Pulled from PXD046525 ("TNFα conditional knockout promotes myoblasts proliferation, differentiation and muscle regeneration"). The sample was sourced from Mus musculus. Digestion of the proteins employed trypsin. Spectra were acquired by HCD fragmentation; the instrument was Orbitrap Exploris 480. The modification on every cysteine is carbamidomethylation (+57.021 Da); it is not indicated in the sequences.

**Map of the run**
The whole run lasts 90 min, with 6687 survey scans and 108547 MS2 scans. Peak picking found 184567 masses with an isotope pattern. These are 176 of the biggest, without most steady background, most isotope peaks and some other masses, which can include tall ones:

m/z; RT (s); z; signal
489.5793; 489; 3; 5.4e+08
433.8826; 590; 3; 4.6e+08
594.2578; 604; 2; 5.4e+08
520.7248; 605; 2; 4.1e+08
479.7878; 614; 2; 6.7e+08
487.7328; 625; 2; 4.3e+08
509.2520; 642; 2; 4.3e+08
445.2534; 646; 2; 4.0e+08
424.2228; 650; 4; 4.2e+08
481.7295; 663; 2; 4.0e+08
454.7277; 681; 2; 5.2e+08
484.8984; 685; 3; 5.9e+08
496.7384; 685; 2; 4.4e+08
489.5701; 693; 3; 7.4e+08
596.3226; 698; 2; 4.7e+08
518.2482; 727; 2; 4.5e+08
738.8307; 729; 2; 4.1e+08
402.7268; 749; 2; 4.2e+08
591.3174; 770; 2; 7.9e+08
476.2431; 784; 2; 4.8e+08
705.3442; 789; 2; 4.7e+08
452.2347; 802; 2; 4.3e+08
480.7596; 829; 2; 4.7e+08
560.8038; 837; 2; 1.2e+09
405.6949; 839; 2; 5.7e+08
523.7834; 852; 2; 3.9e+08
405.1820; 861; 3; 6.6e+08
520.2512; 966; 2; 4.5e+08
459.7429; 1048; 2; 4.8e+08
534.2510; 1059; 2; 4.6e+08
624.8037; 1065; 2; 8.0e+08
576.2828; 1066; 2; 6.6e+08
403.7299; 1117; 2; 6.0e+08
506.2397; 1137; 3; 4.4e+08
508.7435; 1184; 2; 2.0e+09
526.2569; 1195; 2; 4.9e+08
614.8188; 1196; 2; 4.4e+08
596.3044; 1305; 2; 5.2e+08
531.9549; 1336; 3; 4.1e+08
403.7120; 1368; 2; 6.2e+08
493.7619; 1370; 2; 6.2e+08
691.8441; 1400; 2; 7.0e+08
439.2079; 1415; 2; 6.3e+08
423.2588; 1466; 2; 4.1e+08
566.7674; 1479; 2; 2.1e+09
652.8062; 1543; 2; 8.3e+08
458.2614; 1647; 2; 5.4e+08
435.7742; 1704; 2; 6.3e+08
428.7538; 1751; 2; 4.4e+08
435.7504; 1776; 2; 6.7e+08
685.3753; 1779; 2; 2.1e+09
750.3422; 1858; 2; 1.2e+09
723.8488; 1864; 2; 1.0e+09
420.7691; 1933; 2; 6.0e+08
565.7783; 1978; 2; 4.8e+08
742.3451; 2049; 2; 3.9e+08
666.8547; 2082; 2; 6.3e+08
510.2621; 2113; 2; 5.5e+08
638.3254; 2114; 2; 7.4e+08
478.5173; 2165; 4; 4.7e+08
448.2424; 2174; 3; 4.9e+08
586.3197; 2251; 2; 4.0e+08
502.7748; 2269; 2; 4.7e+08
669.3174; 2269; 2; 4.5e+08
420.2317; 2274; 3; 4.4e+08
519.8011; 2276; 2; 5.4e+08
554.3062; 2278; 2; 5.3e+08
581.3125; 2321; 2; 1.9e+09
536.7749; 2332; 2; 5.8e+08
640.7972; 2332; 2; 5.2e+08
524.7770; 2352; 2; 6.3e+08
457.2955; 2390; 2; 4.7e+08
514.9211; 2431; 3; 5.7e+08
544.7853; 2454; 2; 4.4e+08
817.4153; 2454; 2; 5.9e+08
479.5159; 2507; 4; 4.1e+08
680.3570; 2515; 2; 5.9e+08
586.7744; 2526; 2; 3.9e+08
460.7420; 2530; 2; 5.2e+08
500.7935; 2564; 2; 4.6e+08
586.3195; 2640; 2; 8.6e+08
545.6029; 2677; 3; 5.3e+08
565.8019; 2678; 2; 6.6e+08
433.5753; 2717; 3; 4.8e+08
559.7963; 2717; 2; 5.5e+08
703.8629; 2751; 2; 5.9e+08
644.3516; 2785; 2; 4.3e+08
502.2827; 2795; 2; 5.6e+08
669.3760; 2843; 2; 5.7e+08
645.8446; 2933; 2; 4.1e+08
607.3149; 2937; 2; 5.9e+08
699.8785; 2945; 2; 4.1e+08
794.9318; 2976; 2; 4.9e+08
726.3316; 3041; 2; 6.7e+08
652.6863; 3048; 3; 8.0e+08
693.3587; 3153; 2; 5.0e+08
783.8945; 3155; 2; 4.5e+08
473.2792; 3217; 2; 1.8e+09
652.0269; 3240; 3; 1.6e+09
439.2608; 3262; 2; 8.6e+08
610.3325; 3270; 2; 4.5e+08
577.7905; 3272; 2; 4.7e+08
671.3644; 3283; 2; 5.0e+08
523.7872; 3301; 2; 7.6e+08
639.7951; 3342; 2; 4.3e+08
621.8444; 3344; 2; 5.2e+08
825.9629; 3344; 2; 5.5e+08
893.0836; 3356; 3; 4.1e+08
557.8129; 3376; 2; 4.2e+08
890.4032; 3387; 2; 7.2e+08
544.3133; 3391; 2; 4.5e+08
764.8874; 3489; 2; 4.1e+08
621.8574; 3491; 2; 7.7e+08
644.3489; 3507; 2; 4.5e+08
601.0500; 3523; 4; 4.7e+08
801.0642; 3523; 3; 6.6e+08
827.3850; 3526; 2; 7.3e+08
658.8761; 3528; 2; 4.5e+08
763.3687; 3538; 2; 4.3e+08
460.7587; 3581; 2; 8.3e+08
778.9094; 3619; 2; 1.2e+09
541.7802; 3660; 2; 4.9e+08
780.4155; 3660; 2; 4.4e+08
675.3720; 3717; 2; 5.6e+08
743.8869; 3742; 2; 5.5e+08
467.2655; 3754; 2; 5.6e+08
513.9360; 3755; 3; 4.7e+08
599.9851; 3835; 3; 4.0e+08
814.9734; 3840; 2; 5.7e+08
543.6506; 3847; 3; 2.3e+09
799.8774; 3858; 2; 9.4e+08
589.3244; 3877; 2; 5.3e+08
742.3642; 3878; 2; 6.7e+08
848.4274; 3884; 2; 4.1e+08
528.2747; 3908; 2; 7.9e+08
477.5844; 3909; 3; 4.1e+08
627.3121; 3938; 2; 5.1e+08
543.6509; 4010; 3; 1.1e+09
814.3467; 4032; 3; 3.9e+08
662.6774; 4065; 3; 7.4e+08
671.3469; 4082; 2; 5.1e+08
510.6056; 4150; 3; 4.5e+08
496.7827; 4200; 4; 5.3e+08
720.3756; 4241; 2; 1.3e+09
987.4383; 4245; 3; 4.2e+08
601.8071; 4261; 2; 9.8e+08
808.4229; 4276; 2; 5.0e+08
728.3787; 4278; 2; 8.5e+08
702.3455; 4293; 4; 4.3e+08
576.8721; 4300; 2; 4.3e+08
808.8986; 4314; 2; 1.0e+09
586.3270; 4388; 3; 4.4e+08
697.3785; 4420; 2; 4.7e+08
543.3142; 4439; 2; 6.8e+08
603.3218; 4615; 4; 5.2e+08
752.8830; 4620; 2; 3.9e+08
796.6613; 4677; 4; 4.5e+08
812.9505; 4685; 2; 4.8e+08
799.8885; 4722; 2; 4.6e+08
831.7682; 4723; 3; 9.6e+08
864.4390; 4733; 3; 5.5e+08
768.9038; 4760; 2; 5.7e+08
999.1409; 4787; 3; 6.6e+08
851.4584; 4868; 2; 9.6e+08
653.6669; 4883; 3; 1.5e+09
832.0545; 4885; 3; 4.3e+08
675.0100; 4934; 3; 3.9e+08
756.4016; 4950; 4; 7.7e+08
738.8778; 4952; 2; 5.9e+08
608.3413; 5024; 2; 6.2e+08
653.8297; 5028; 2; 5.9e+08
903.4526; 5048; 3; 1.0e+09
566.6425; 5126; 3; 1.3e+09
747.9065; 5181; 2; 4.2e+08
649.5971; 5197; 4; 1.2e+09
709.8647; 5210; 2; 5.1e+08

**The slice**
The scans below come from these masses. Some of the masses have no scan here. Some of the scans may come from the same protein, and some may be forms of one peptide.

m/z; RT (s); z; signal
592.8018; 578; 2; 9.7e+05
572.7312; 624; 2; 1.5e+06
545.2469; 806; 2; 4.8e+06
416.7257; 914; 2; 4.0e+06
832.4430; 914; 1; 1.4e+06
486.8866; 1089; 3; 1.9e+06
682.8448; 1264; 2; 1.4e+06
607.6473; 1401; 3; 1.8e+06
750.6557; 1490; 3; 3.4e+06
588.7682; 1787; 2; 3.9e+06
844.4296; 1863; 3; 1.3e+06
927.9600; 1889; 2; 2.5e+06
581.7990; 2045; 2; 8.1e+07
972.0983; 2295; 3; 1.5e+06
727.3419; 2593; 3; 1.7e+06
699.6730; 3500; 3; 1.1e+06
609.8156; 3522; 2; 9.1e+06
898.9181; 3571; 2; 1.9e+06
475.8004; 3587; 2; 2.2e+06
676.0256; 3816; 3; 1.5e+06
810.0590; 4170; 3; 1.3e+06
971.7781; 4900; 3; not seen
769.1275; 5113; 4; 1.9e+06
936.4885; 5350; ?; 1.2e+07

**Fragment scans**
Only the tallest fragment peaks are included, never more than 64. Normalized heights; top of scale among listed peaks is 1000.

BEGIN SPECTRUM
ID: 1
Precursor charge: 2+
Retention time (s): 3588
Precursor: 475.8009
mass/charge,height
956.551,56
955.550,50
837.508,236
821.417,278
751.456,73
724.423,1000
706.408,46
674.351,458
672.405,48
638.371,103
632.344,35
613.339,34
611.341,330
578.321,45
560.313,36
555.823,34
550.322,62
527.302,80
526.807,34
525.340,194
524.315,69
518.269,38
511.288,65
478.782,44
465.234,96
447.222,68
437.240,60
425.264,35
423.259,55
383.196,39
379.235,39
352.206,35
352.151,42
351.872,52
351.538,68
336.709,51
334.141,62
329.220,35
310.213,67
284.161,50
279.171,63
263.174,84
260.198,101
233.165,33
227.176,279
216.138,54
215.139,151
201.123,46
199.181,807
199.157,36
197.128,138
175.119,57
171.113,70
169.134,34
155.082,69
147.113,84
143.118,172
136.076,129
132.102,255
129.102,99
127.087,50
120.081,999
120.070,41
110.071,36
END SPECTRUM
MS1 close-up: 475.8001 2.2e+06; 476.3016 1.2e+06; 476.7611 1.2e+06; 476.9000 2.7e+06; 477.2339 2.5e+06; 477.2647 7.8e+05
Top candidate: LLLSTYIK (confident, 99%)
Source protein: AP-2 complex subunit alpha-1 (Ap2a1, P17426) (or a close relative)
Annotation: y6 = 724.423 | a2 = 199.181 | y5 = 611.341 | b2 = 227.176 | y7 = 837.508 | imm. Y = 136.076 | y2 = 260.198 | y1-H2O = 129.102 | LSTY internal = 465.234 | y1 = 147.113 | STY-H2O internal = 334.141 | y3 = 423.259 | y6-H2O = 706.408 | STY internal = 352.151

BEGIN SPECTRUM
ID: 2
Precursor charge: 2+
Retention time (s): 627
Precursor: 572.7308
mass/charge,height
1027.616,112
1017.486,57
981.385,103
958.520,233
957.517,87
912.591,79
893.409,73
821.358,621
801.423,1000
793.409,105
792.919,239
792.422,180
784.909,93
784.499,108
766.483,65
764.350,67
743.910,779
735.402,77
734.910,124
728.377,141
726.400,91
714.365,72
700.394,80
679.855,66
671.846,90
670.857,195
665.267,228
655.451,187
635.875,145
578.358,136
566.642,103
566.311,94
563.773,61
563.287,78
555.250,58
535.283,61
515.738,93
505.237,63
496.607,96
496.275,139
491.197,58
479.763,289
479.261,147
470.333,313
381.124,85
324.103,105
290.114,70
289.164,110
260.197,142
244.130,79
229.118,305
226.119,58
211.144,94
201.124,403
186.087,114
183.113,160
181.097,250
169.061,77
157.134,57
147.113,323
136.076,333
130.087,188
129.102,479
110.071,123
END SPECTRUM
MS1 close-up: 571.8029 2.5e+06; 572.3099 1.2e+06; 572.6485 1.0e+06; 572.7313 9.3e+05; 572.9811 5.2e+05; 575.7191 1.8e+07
Top candidate: YCGVCTDNR (confident, 99%)
Source protein: CCN family member 4 (Ccn4, O54775)
Annotation: y7 = 821.358 | imm. Y = 136.076 | y5 = 665.267 | y2 = 289.164 | b2 = 324.103 | y8 = 981.385 | b3 = 381.124 | y6 = 764.350 | y4 = 505.237 | y8^2+ = 491.197

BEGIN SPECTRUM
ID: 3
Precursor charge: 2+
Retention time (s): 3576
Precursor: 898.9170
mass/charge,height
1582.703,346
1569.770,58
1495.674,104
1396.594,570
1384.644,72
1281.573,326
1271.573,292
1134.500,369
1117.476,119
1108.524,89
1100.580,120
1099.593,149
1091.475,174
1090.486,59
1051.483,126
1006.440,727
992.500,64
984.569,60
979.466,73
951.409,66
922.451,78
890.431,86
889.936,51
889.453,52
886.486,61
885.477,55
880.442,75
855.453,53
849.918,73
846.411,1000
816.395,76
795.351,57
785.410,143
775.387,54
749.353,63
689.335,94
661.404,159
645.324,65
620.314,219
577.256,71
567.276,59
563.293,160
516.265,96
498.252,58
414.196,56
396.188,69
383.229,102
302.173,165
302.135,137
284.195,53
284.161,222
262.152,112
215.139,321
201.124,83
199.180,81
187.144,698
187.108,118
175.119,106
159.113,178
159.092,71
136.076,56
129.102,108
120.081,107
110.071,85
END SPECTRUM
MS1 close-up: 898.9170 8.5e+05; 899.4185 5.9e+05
Top candidate: TISVDFQCPEGPGFSR (confident, 99%)
Source protein: CCN family member 4 (Ccn4, O54775)
Annotation: y8 = 846.411 | y9 = 1006.440 | a2 = 187.144 | y12 = 1396.594 | y10 = 1134.500 | y14 = 1582.703 | y11 = 1281.573 | b2 = 215.139 | b3-H2O = 284.161 | y6 = 620.314 | SV-CO internal = 159.113 | b3 = 302.173 | y5 = 563.293 | SVD internal = 302.135 | y10-NH3 = 1117.476 | SV internal = 187.108 | y2 = 262.152 | imm. F = 120.081 | y1 = 175.119 | y13 = 1495.674 | b4-H2O = 383.229 | b5 = 516.265 | IS internal = 201.124 | b8 = 951.409 | b6-H2O = 645.324 | y7 = 749.353 | b5-H2O = 498.252
Probably mixed in: EVGQIYEALEETSSSR (2+, m/z 899.43): b4 = 414.196 | y7 = 795.351 | b8 = 890.431 | y9 = 979.466 | y11 = 1271.573

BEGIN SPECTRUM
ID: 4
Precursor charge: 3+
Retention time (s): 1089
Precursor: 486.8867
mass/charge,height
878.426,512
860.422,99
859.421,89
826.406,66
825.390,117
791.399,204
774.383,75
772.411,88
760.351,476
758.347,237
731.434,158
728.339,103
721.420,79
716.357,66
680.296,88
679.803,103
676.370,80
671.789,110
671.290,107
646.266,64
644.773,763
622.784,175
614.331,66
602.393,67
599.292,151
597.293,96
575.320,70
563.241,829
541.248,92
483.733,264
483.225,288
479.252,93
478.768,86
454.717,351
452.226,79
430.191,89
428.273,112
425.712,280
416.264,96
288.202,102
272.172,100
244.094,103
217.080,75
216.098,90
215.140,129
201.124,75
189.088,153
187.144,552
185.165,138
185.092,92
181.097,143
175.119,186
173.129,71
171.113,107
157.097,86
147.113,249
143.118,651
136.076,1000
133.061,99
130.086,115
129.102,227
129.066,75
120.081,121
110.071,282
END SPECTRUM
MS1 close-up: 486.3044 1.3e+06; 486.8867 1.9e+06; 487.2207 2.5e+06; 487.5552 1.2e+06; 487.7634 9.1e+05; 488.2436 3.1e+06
Top candidate: GLYCDYSGDRPR (confident, 99%)
Source protein: CCN family member 4 (Ccn4, O54775)
Annotation: imm. Y = 136.076 | y9^2+ = 563.241 | y10^2+ = 644.773 | a2 = 143.118 | y8^2+ = 483.225 | y7^2+ = 425.712 | y1 = 175.119 | y3 = 428.273 | b2 = 171.113 | y2 = 272.172

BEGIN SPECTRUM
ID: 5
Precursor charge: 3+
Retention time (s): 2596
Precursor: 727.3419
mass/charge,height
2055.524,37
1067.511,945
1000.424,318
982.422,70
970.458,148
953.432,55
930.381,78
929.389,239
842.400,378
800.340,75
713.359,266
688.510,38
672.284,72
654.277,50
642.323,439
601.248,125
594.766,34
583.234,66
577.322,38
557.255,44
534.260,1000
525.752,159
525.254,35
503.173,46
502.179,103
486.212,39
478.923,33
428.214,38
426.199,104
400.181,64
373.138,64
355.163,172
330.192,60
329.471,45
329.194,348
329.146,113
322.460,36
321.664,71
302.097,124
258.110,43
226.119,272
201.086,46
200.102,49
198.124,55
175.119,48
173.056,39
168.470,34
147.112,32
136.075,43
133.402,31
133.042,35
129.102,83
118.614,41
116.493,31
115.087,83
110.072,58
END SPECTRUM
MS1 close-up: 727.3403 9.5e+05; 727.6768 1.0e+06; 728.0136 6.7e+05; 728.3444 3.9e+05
Top candidate: DGEAEVAQEAIPQEAPTDGPR (confident, 99%)
Source protein: EH domain-binding protein 1-like protein 1 (Ehbp1l1, Q99MS7)
Annotation: y10^2+ = 534.260 | y10 = 1067.511 | y6 = 642.323 | y8 = 842.400 | y3 = 329.194 | b10 = 1000.424 | PQ internal = 226.119 | y7 = 713.359 | b9 = 929.389 | PQE internal = 355.163 | y10-NH3^2+ = 525.752 | y9 = 970.458 | b6 = 601.248 | b3 = 302.097 | AQE internal = 329.146 | PQEA internal = 426.199 | b5 = 502.179 | b8 = 800.340 | b7 = 672.284 | y6^2+ = 321.664 | b10-H2O = 982.422 | b6-H2O = 583.234 | b4 = 373.138 | AQEA internal = 400.181 | PQ-CO internal = 198.124 | y9-NH3 = 953.432 | b7-H2O = 654.277 | AQ internal = 200.102 | y1 = 175.119 | EA internal = 201.086 | QE internal = 258.110 | b2 = 173.056 | EVAQ internal = 428.214 | y10-H2O^2+ = 525.254

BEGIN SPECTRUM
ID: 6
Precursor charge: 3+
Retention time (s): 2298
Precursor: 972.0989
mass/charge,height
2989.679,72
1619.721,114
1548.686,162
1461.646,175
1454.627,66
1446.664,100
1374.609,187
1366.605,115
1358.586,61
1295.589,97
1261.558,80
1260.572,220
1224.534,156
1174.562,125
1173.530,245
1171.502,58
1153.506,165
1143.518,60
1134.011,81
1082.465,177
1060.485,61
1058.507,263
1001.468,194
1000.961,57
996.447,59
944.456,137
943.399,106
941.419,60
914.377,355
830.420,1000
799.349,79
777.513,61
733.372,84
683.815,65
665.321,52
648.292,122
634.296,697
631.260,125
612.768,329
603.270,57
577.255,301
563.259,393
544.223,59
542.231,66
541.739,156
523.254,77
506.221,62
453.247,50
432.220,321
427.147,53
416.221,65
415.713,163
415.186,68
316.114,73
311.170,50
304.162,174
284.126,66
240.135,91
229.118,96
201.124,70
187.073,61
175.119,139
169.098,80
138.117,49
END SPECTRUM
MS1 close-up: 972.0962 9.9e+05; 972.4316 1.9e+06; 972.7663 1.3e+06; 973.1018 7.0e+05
Top candidate: VEGEESPADPAAAAASSNSDGGNPVAMQER (confident, 99%)
Source protein: Protein phosphatase 1B (Ppm1b, Q99NF7)
Annotation: y7 = 830.420 | y5 = 634.296 | y4 = 563.259 | b9 = 914.377 | y3 = 432.220 | y10 = 1058.507 | y11 = 1173.530 | y12 = 1260.572 | y9 = 1001.468 | y13 = 1374.609 | b11 = 1082.465 | y14 = 1461.646 | y2 = 304.162 | b12 = 1153.506 | y7^2+ = 415.713 | y15 = 1548.686 | b13 = 1224.534 | y1 = 175.119 | y8 = 944.456 | b6 = 631.260 | b15 = 1366.605 | y16 = 1619.721 | b14 = 1295.589 | b2 = 229.118 | PAA internal = 240.135 | y6 = 733.372 | y24-NH3^2+ = 1134.011 | PA internal = 169.098 | b8 = 799.349 | PADPAA internal = 523.254 | EGE internal = 316.114 | a2 = 201.124 | b4 = 415.186 | PAD internal = 284.126 | EG internal = 187.073 | b5 = 544.223 | y21^2+ = 1000.961 | NPV internal = 311.170 | PAAAAA internal = 453.247

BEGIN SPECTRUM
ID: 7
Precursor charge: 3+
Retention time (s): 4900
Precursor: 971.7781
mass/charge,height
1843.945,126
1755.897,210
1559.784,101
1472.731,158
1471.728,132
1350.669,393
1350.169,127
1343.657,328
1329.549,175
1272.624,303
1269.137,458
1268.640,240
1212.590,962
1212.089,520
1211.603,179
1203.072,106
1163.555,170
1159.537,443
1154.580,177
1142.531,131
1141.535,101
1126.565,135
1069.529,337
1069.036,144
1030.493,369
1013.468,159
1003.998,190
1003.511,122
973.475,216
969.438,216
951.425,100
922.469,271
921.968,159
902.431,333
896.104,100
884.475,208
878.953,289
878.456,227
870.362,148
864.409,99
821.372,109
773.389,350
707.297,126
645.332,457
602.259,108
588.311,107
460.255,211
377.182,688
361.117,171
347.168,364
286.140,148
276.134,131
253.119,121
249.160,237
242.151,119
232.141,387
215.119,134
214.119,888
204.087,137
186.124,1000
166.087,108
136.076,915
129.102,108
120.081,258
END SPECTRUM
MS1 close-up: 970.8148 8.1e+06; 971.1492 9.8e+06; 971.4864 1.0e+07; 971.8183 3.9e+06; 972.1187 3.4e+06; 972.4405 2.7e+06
Top candidate: FQDTSQYVCAELQALEQEQGQIDGR (probable, 90%)
Source protein: EH domain-binding protein 1-like protein 1 (Ehbp1l1, Q99MS7)
Annotation: imm. Y = 136.076 | y6 = 645.332 | y10 = 1159.537 | y2 = 232.141 | y9 = 1030.493 | y3 = 347.168 | y7 = 773.389 | y8 = 902.431 | y12 = 1343.657 | y11 = 1272.624 | imm. F = 120.081 | b8 = 969.438 | y4 = 460.255 | b11 = 1329.549 | CAE internal = 361.117 | y9-NH3 = 1013.468 | y13 M+1 = 1472.731 | b7 = 870.362 | y5-NH3^2+ = 286.140 | y13 = 1471.728 | b2 = 276.134 | y10-H2O M+1 = 1142.531 | b6 = 707.297 | y5 = 588.311 | y21-NH3^2+ = 1203.072 | y10-H2O = 1141.535 | b8-H2O = 951.425

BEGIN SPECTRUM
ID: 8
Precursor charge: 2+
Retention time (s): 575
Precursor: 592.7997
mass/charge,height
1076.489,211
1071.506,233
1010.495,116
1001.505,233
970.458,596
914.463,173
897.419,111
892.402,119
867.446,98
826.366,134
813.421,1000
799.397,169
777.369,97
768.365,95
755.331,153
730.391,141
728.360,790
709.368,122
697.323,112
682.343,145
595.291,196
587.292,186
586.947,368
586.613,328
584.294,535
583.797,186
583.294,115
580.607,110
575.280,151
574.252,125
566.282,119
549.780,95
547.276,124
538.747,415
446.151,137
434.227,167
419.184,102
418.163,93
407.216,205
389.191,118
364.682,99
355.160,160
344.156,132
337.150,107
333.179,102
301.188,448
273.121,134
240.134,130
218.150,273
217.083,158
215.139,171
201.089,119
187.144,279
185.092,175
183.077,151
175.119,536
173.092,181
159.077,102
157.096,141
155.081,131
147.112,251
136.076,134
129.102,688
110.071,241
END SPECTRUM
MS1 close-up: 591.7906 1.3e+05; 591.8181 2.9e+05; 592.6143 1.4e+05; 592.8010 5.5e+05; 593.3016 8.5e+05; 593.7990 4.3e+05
Top candidate: ITGNAPDSGAPGK (confident, 99%)
Source protein: Brefeldin A-inhibited guanine nucleotide-exchange protein 2 (Arfgef2, A2A5R2)
Annotation: y8 = 728.360 | y1-H2O = 129.102 | y11 = 970.458 | precursor-NH3^2+ = 584.294 | y3 = 301.188 | a2 = 187.144 | y1 = 147.112 | y12 = 1071.506 | precursor-H2O^2+ = 583.797 | b2 = 215.139 | y9 = 799.397 | TGN internal = 273.121 | TGNA internal = 344.156 | y8^2+ = 364.682

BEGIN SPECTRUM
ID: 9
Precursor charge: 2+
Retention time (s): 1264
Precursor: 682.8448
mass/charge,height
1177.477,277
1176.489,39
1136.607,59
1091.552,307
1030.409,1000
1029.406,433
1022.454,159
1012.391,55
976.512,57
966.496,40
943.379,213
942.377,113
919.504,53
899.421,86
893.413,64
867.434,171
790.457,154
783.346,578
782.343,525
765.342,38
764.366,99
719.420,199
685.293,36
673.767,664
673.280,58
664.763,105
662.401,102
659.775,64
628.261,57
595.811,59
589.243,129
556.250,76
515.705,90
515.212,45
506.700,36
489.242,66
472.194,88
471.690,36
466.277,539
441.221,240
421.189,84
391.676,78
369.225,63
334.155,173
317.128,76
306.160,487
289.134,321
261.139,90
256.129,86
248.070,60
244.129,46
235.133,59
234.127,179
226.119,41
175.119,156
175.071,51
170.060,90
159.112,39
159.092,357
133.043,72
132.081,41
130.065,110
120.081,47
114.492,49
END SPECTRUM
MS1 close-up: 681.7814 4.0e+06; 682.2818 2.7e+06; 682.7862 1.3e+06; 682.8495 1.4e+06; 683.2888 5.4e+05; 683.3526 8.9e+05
Top candidate: SSVN(deam)GEAGPVPPPR (confident, 99%)
Source protein: EH domain-binding protein 1-like protein 1 (Ehbp1l1, Q99MS7)
Annotation: y4 = 466.277 | y11 = 1091.552 | y7 = 719.420 | y1 = 175.119 | y8 = 790.457 | y6 = 662.401 | b10 = 899.421 | b3-H2O = 256.129 | y3 = 369.225 | y12^2+ = 595.811 | y10 = 976.512 | b7-H2O = 628.261 | y9 = 919.504 | b2 = 175.071 | AGP internal = 226.119

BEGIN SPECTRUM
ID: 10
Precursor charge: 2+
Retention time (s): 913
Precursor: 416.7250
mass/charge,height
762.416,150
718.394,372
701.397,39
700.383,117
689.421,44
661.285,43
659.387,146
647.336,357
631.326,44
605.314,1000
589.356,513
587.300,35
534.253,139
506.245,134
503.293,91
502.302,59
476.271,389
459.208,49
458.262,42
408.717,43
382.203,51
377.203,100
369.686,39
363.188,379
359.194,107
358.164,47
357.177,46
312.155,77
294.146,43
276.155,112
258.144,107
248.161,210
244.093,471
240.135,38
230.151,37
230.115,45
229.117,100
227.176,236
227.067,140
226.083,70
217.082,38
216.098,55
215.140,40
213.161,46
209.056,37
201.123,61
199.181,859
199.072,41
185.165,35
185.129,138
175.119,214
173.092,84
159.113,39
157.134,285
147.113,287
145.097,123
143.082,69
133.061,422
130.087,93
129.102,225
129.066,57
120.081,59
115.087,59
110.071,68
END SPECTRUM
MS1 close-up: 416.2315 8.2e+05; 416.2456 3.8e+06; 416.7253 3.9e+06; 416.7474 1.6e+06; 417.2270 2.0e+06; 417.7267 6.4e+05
Top candidate: DQILSEK (probable, 85%); alternatively something unlisted (unlikely, 15%)
Annotation: y5 = 589.356 | b2 = 244.093 | y4 = 476.271 | y3 = 363.188 | y1 = 147.113 | y1-H2O = 129.102 | b2-NH3 = 227.067 | y6-NH3 = 700.383 | y2 = 276.155 | y2-H2O = 258.144 | y1-NH3 = 130.087 | b2-H2O = 226.083 | a2 = 216.098 | b3 = 357.177 | y4-H2O = 458.262

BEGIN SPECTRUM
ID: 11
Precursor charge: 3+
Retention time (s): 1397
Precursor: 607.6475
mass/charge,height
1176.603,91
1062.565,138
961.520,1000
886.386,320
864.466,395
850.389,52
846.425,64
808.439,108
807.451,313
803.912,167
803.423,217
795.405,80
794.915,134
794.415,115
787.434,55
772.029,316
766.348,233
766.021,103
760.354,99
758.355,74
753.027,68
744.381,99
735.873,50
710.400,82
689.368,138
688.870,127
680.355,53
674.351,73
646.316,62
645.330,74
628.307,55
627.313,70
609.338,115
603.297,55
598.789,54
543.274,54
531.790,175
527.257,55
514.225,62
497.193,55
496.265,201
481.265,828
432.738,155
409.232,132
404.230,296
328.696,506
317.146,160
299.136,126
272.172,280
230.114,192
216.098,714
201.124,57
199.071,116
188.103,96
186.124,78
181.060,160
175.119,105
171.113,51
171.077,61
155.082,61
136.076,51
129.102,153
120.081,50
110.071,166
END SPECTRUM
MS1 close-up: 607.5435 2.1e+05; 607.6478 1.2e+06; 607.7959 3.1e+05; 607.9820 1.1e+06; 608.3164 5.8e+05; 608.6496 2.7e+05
Top candidate: SQTQSLNTPGPTLSHPR (confident, 99%)
Source protein: Vinexin (Sorbs3, Q9R1Z8)
Annotation: y9 = 961.520 | y9^2+ = 481.265 | b2 = 216.098 | y8 = 864.466 | y7 = 807.451 | y7^2+ = 404.230 | y2 = 272.172 | y15^2+ = 803.423 | y4 = 496.265 | QT internal = 230.114 | y10^2+ = 531.790 | imm. H = 110.071 | b3 = 317.146 | y8^2+ = 432.738 | y13^2+ M+1 = 689.368 | y10 = 1062.565 | y15-NH3^2+ = 794.915 | y3 = 409.232 | y13^2+ = 688.870 | b3-H2O = 299.136 | b2-NH3 = 199.071 | y15-H2O^2+ = 794.415 | y5 = 609.338 | y1 = 175.119 | y14-NH3^2+ = 744.381 | a2 = 188.103 | y11 = 1176.603 | y6 = 710.400 | b6 = 645.330 | b6-H2O = 627.313 | b5-H2O = 514.225 | PG internal = 155.082 | SL internal = 201.124 | y13-NH3^2+ = 680.355

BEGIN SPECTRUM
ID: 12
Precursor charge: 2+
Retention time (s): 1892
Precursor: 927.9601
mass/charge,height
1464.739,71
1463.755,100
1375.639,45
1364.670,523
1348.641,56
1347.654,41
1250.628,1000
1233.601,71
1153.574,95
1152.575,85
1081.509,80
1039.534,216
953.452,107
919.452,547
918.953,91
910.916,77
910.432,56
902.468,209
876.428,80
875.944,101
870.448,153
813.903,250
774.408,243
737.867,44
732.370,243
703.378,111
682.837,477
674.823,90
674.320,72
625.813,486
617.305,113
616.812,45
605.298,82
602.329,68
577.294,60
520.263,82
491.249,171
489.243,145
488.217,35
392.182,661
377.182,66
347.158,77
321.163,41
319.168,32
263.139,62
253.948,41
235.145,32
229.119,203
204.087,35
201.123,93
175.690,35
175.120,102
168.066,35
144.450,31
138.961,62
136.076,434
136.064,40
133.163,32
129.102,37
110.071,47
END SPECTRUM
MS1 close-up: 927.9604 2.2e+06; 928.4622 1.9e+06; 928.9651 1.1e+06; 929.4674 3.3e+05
Top candidate: DLYVNPNHQATLGQER (confident, 99%)
Source protein: Brefeldin A-inhibited guanine nucleotide-exchange protein 2 (Arfgef2, A2A5R2)
Annotation: y11 = 1250.628 | b3 = 392.182 | precursor-NH3^2+ = 919.452 | y12 = 1364.670 | y11^2+ = 625.813 | y12^2+ = 682.837 | imm. Y = 136.076 | y14^2+ = 813.903 | y13^2+ = 732.370 | y7 = 774.408 | y9 = 1039.534 | y8 = 902.468 | b2 = 229.119 | b4 = 491.249 | y15^2+ = 870.448 | y4 = 489.243 | y11-NH3^2+ = 617.305 | y6 = 703.378 | b8 = 953.452 | y1 = 175.120 | y13 = 1463.755 | y10 = 1153.574 | a2 = 201.123 | precursor-H2O^2+ = 918.953 | y12-NH3^2+ M+1 = 674.823 | b5 = 605.298 | y9^2+ = 520.263 | b9 = 1081.509 | y12-NH3^2+ = 674.320 | y11-NH3 = 1233.601 | y5 = 602.329 | YVN internal = 377.182 | YV internal = 263.139 | y10^2+ = 577.294 | imm. H = 110.071 | y11-H2O^2+ = 616.812 | y12-NH3 = 1347.654 | YV-CO internal = 235.145

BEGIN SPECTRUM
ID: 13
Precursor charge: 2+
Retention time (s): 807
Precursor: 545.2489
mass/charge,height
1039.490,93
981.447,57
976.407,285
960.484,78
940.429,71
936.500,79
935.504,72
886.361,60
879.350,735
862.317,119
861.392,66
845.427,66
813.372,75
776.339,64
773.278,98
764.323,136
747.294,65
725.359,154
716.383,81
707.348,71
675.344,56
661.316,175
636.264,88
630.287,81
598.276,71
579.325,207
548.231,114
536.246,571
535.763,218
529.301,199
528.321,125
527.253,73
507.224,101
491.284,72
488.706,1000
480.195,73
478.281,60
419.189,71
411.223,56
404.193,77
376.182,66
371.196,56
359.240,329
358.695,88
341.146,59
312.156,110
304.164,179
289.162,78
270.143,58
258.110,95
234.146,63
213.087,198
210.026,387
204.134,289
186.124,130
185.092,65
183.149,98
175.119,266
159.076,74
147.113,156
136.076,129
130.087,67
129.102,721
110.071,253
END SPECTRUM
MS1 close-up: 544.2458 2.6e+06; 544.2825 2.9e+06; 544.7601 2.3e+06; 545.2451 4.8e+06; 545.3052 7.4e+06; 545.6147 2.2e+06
Top candidate: LPDQEMGDGK (confident, 99%)
Source protein: Brefeldin A-inhibited guanine nucleotide-exchange protein 2 (Arfgef2, A2A5R2)
Annotation: y9^2+ = 488.706 | y8 = 879.350 | y1-H2O = 129.102 | precursor-H2O^2+ = 536.246 | y2 = 204.134 | y9 = 976.407 | y1 = 147.113 | y7 = 764.323 | y2-H2O = 186.124 | y8-NH3 = 862.317 | y5 = 507.224 | a2 = 183.149 | y6 = 636.264 | y9-NH3^2+ = 480.195 | y1-NH3 = 130.087 | y4 = 376.182 | y7-NH3 = 747.294 | b8 = 886.361 | PDQ internal = 341.146

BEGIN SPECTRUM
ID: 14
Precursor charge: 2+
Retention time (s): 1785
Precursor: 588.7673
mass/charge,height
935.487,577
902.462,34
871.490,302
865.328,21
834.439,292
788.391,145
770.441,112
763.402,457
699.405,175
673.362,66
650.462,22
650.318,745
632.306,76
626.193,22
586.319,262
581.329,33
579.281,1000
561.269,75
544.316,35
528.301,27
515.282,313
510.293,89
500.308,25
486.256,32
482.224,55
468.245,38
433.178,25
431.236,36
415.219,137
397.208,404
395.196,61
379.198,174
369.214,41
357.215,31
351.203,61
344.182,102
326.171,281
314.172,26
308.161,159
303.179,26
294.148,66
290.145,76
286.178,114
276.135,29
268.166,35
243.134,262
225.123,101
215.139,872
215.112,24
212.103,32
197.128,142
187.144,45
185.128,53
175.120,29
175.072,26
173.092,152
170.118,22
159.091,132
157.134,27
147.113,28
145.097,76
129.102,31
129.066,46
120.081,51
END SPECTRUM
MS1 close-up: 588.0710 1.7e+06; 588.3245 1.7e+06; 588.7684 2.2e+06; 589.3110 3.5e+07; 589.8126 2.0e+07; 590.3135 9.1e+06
Top candidate: DSWDEIQQR (probable, 90%)
Source protein: Brefeldin A-inhibited guanine nucleotide-exchange protein 2 (Arfgef2, A2A5R2)
Annotation: y6 = 788.391 | imm. W = 159.091 | y5 = 673.362 | y3 = 431.236 | y4 = 544.316 | y1 = 175.120 | a2 = 175.072 | y2 = 303.179
Probably mixed in: EITALAPSTM(ox)K (2+, m/z 589.31): y1 = 147.113 | b2 = 243.134 | y2 = 294.148 | b3 = 344.182 | y3 = 395.196 | b4 = 415.219 | b5 = 528.301 | y5 = 579.281 | y6 = 650.318 | y7 = 763.402 | y8 = 834.439 | y9 = 935.487

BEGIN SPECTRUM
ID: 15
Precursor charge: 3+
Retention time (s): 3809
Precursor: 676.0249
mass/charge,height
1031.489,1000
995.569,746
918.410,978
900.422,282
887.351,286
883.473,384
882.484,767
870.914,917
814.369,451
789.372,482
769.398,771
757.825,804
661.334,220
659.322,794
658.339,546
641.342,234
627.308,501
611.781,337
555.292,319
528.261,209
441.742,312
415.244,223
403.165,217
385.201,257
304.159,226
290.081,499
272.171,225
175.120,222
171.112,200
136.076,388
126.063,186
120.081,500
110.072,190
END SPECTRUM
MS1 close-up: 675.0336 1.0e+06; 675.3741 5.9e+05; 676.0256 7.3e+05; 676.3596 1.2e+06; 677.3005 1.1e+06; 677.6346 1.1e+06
Top candidate: RQDQLQLLIEEQDLER (confident, 99%)
Source protein: EH domain-binding protein 1-like protein 1 (Ehbp1l1, Q99MS7)
Annotation: y8 = 1031.489 | y7 = 918.410 | b6 = 769.398 | b7 = 882.484 | b8 = 995.569 | y6 = 789.372 | b7^2+ = 441.742 | y7-H2O = 900.422 | b6^2+ = 385.201 | b5 = 641.342 | y2 = 304.159 | y1 = 175.120 | b4 = 528.261

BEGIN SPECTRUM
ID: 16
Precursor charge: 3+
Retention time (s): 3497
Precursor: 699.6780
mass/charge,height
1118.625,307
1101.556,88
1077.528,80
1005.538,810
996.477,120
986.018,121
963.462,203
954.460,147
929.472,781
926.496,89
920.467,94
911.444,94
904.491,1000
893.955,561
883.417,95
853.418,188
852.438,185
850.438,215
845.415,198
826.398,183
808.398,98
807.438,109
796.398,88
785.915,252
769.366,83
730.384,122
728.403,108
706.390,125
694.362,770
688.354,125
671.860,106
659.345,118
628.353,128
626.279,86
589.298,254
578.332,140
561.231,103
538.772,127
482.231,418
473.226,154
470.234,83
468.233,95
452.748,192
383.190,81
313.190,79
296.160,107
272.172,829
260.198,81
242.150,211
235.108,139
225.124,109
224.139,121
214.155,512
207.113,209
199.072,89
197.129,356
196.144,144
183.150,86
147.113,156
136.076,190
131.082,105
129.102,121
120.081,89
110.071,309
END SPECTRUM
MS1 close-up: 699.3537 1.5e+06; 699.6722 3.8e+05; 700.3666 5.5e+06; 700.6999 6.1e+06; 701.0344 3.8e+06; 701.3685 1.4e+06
Top candidate: VGNAQPSLPDCLDAGDLAQR (possible, 60%); alternatively something unlisted (possible, 40%)
Source protein: EH domain-binding protein 1-like protein 1 (Ehbp1l1, Q99MS7), if the peptide is right
Annotation: y8 = 845.415 | y7 = 730.384 | a2 = 129.102 | y6 = 659.345 | b5 = 470.234
Probably mixed in: QLASEDISHITPTQGFNIK (3+, m/z 700.37): y1 = 147.113 | b2 = 242.150 | y2 = 260.198 | b3 = 313.190 | y5 = 578.332 | y6 = 706.390 | y7 = 807.438 | y8 = 904.491 | y9 = 1005.538 | y10 = 1118.625

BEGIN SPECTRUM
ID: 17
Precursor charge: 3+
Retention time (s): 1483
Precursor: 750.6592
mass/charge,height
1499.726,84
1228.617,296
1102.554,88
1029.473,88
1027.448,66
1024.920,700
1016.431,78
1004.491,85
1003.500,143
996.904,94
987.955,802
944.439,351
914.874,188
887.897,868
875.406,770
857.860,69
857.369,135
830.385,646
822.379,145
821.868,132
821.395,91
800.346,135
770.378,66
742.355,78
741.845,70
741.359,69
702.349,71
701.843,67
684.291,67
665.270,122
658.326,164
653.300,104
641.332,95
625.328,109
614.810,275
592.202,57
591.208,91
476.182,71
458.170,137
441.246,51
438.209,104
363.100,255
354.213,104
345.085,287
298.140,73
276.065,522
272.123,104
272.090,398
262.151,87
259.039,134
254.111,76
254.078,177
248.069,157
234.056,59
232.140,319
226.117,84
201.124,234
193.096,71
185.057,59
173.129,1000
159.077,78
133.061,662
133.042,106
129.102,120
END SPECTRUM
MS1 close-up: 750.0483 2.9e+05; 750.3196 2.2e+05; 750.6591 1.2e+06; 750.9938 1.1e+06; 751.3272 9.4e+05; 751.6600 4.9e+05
Top candidate: DCSLDCPSSPQKPLCASDGR (confident, 99%)
Source protein: SPARC-related modular calcium-binding protein 2 (Smoc2, Q8CD91)
Annotation: SL-CO internal = 173.129 | y16^2+ = 887.897 | y18^2+ = 987.955 | y8 = 875.406 | y15^2+ = 830.385 | b2 = 276.065 | y17^2+ = 944.439 | y2 = 232.140 | y11 = 1228.617 | b3-H2O = 345.085 | y11^2+ = 614.810 | b3 = 363.100 | SL internal = 201.124 | y12^2+ = 658.326 | a2 = 248.069 | y9 = 1003.500 | b4-H2O = 458.170 | y15-NH3^2+ = 821.868 | y6 = 665.270 | PSSPQK internal = 625.328 | imm. C(cam) = 133.042 | PSS internal = 272.123 | PQK internal = 354.213 | y8^2+ = 438.209 | b5 = 591.208 | y14 = 1499.726 | PQ internal = 226.117 | AS internal = 159.077 | b4 = 476.182 | y13^2+ M+1 = 702.349 | y14-H2O^2+ = 741.359 | y13^2+ = 701.843 | SPQK internal = 441.246

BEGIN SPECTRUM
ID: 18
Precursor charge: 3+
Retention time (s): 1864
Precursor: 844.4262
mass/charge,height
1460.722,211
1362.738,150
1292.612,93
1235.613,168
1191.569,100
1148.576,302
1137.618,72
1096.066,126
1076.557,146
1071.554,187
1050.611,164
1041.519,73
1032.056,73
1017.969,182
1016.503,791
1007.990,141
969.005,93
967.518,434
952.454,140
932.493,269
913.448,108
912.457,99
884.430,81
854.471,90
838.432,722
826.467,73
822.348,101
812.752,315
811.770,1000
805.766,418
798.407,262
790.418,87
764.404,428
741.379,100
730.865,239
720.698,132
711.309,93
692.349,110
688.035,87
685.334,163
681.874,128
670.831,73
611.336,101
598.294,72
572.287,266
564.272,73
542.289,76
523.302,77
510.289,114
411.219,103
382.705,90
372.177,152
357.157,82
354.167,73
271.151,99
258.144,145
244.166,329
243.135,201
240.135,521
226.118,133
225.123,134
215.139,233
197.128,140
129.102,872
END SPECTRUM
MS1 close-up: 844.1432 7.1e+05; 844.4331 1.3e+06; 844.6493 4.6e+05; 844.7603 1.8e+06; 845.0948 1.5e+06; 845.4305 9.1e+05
Top candidate: ELEKPMQSKPQSPVIQATAGS(ph)PK (likely, 80%); alternatively ELEKPMQSKPQSPVIQAT(ph)AGSPK (unlikely, 15%)
The fragments leave the site open.
Source protein: Brefeldin A-inhibited guanine nucleotide-exchange protein 2 (Arfgef2, A2A5R2)
Annotation (first sequence): precursor-H3PO4^3+ = 811.770 | y1-H2O = 129.102 | y19^2+ = 1016.503 | y16^2+ = 838.432 | EK-H2O internal = 240.135 | y19-H3PO4^2+ = 967.518 | y2 = 244.166 | y11 = 1148.576 | PMQSK internal = 572.287 | y14^2+ = 730.865 | a2 = 215.139 | y14 = 1460.722 | b2 = 243.135 | b9 = 1071.554 | y12 = 1235.613 | y11-H3PO4 = 1050.611 | b3 = 372.177 | y14-H3PO4 = 1362.738 | EK internal = 258.144 | y19-NH3^2+ = 1007.990 | y9 = 952.454 | PV internal = 197.128 | b2-H2O = 225.123 | PQ internal = 226.118 | y20^3+ = 720.698 | y14-H3PO4^2+ = 681.874 | b12^2+ = 692.349 | y8-NH3 = 822.348 | y7 = 711.309 | y9-H3PO4 = 854.471 | b14^2+ = 790.418 | y6-H3PO4 = 542.289 | b3-H2O = 354.167 | y12-H3PO4 = 1137.618

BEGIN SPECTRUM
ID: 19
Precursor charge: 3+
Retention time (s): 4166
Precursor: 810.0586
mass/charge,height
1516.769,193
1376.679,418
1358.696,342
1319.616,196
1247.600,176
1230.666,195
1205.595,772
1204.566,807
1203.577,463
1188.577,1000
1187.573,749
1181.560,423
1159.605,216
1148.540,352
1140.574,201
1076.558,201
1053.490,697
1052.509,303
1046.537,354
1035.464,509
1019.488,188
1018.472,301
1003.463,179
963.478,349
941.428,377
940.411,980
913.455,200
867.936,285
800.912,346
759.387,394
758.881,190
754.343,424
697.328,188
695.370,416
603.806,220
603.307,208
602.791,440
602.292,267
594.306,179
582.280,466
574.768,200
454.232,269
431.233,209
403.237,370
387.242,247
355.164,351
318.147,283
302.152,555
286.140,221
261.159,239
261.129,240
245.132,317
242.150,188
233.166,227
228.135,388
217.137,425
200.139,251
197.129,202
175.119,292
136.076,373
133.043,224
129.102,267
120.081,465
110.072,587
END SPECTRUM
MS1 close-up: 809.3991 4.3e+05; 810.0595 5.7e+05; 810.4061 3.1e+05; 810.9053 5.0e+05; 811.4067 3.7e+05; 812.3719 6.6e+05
Top candidate: AFCTGQELQLVQLEGGGGSGTYR (probable, 90%)
Source protein: EH domain-binding protein 1-like protein 1 (Ehbp1l1, Q99MS7)
Annotation: y10 = 940.411 | y11 = 1053.490 | b9 = 1035.464 | y12-H2O^2+ = 582.280 | imm. F = 120.081 | y8 = 754.343 | y12 = 1181.560 | y14-NH3 = 1376.679 | imm. Y = 136.076 | b10 = 1148.540 | y1 = 175.119 | imm. C(cam) = 133.043 | y7 = 697.328 | b11 = 1247.600
Probably mixed in: MLGNEICLCIVGNK (2+, m/z 810.90): b2 = 245.132 | b3 = 302.152 | y8 = 963.478 | y9 = 1076.558 | y10 = 1205.595

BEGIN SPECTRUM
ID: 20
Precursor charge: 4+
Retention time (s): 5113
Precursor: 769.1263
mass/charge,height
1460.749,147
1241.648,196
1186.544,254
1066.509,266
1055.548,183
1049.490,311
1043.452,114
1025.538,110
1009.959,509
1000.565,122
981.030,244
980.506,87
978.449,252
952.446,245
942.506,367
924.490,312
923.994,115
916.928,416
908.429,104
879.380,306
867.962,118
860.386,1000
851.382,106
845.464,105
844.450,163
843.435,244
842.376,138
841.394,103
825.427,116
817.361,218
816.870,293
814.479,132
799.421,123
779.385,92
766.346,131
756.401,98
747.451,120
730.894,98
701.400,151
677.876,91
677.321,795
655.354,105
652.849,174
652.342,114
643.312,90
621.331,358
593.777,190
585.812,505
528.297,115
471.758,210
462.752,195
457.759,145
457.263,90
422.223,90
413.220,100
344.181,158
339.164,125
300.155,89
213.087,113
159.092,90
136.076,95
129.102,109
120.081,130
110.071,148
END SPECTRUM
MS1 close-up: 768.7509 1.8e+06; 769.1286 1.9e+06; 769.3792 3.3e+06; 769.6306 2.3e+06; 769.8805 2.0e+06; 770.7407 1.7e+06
Top candidate: KHEFLTSVLDALSTDMVHAVSDPSSSSGR (confident, 99%)
Source protein: SPARC-related modular calcium-binding protein 2 (Smoc2, Q8CD91)
Annotation: y17^2+ = 860.386 | y7 = 677.321 | y20^2+ = 1009.959 | b10^2+ = 585.812 | y18^2+ = 916.928 | b8 = 942.506 | b11^2+ = 621.331 | b8-H2O = 924.490 | y11 = 1049.490 | y9 = 879.380 | y16^2+ = 816.870 | y21^2+ = 1066.509 | y12 = 1186.544 | y10 = 978.449 | y19^2+ = 952.446 | b7 = 843.435 | b8^2+ = 471.758 | b11 = 1241.648 | b8-H2O^2+ = 462.752 | y12^2+ = 593.777 | imm. H = 110.071 | y15^2+ = 766.346 | imm. F = 120.081 | y7^2+ = 339.164 | b7-H2O = 825.427 | b9^2+ = 528.297 | DP internal = 213.087 | y17-H2O^2+ = 851.382 | b5 = 655.354 | b7-H2O^2+ = 413.220 | b6 = 756.401 | b12^2+ = 677.876 | b7^2+ = 422.223 | y13^2+ = 643.312 | LDA internal = 300.155

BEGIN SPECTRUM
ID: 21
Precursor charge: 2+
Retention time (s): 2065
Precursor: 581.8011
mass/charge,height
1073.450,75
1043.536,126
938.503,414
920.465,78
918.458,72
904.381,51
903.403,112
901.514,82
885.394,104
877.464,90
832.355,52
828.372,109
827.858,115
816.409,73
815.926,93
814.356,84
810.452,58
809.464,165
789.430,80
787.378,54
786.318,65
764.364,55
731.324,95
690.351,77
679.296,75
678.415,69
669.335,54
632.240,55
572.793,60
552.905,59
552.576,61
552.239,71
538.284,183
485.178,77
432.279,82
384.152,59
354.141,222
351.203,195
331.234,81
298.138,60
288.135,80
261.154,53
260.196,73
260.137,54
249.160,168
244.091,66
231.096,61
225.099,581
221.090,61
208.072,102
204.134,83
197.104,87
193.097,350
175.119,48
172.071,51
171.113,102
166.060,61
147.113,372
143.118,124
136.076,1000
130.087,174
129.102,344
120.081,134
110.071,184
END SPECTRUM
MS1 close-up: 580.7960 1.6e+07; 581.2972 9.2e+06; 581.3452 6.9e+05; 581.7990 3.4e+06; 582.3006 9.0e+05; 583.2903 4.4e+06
Top candidate: SHEMFVTAIK (confident, 99%)
Source protein: Brefeldin A-inhibited guanine nucleotide-exchange protein 2 (Arfgef2, A2A5R2)
Annotation: b2 = 225.099 | y8 = 938.503 | y1 = 147.113 | y1-H2O = 129.102 | b3 = 354.141 | imm. H = 110.071 | y9^2+ = 538.284 | y1-NH3 = 130.087 | y7 = 809.464 | imm. F = 120.081 | b8 = 903.403 | b8-H2O = 885.394 | b6 = 731.324 | a2 = 197.104 | b7-H2O = 814.356 | y4 = 432.279 | y3 = 331.234 | b4 = 485.178 | y2 = 260.196 | y6 = 678.415 | precursor-H2O^2+ = 572.793 | b5 = 632.240 | b7 = 832.355

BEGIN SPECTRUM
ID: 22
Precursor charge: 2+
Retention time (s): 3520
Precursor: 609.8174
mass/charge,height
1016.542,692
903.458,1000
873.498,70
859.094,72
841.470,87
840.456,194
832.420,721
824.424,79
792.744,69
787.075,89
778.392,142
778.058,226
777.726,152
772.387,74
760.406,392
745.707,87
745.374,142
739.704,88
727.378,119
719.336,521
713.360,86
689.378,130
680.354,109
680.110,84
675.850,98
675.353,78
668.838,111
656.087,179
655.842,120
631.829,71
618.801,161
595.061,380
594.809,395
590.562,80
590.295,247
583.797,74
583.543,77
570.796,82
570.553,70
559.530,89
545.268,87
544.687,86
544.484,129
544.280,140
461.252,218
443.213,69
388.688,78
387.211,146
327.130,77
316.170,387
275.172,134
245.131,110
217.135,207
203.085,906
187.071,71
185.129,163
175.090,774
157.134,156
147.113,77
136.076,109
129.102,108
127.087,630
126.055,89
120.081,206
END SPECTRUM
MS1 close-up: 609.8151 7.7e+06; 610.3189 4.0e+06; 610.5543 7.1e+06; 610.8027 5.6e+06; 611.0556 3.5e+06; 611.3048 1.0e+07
Top candidate: AMLAIEEWQK (probable, 90%)
Source protein: EH domain-binding protein 1-like protein 1 (Ehbp1l1, Q99MS7)
Annotation: y7 = 903.458 | b2 = 203.085 | a2 = 175.090 | y6 = 832.420 | y8 = 1016.542 | y5 = 719.336 | b3 = 316.170 | y4 = 590.295 | y3 = 461.252 | LA internal = 185.129 | LA-CO internal = 157.134 | y2 = 275.172 | ML internal = 245.131 | y1-H2O = 129.102 | y1 = 147.113 | AIEE internal = 443.213

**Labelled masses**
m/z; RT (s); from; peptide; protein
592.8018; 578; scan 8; ITGNAPDSGAPGK; Arfgef2
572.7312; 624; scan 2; YCGVCTDNR; Ccn4
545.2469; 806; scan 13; LPDQEMGDGK; Arfgef2
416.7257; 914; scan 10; DQILSEK; -
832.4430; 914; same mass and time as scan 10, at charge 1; DQILSEK; -
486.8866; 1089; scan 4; GLYCDYSGDRPR; Ccn4
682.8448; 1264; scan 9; SSVN(deam)GEAGPVPPPR; Ehbp1l1
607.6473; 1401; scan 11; SQTQSLNTPGPTLSHPR; Sorbs3
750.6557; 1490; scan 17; DCSLDCPSSPQKPLCASDGR; Smoc2
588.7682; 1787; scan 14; DSWDEIQQR; Arfgef2
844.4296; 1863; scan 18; ELEKPMQSKPQSPVIQATAGS(ph)PK (site uncertain); Arfgef2
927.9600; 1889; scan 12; DLYVNPNHQATLGQER; Arfgef2
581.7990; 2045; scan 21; SHEMFVTAIK; Arfgef2
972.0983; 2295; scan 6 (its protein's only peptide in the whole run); VEGEESPADPAAAAASSNSDGGNPVAMQER; Ppm1b (rests on one peptide)
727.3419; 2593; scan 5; DGEAEVAQEAIPQEAPTDGPR; Ehbp1l1
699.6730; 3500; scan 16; VGNAQPSLPDCLDAGDLAQR (uncertain); Ehbp1l1, if the peptide is right
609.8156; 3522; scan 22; AMLAIEEWQK; Ehbp1l1
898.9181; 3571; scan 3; TISVDFQCPEGPGFSR; Ccn4
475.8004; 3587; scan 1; LLLSTYIK; Ap2a1 (or a close relative)
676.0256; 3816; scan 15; RQDQLQLLIEEQDLER; Ehbp1l1
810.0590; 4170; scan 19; AFCTGQELQLVQLEGGGGSGTYR; Ehbp1l1
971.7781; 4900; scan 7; FQDTSQYVCAELQALEQEQGQIDGR; Ehbp1l1
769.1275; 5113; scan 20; KHEFLTSVLDALSTDMVHAVSDPSSSSGR; Smoc2
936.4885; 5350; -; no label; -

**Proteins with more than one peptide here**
- Scans 2, 3 and 4: 3 peptides of CCN family member 4 (Ccn4, O54775). These scans cover residues 98-109, 300-308 and 317-332 of its 367 residues.
- Scans 5, 7, 9, 15, 19 and 22: 6 peptides of EH domain-binding protein 1-like protein 1 (Ehbp1l1, Q99MS7). These scans cover residues 1313-1335, 1394-1414, 1443-1456, 1549-1573, 1614-1629 and 1640-1649 of its 1716 residues. Scan 16 may belong here too.
- Scans 8, 12, 13, 14, 18 and 21: 6 peptides of Brefeldin A-inhibited guanine nucleotide-exchange protein 2 (Arfgef2, A2A5R2). These scans cover residues 100-112, 207-229, 431-440, 587-612 and 1684-1692 of its 1792 residues.
- Scans 17 and 20: 2 peptides of SPARC-related modular calcium-binding protein 2 (Smoc2, Q8CD91). These scans cover residues 39-58 and 309-337 of its 447 residues.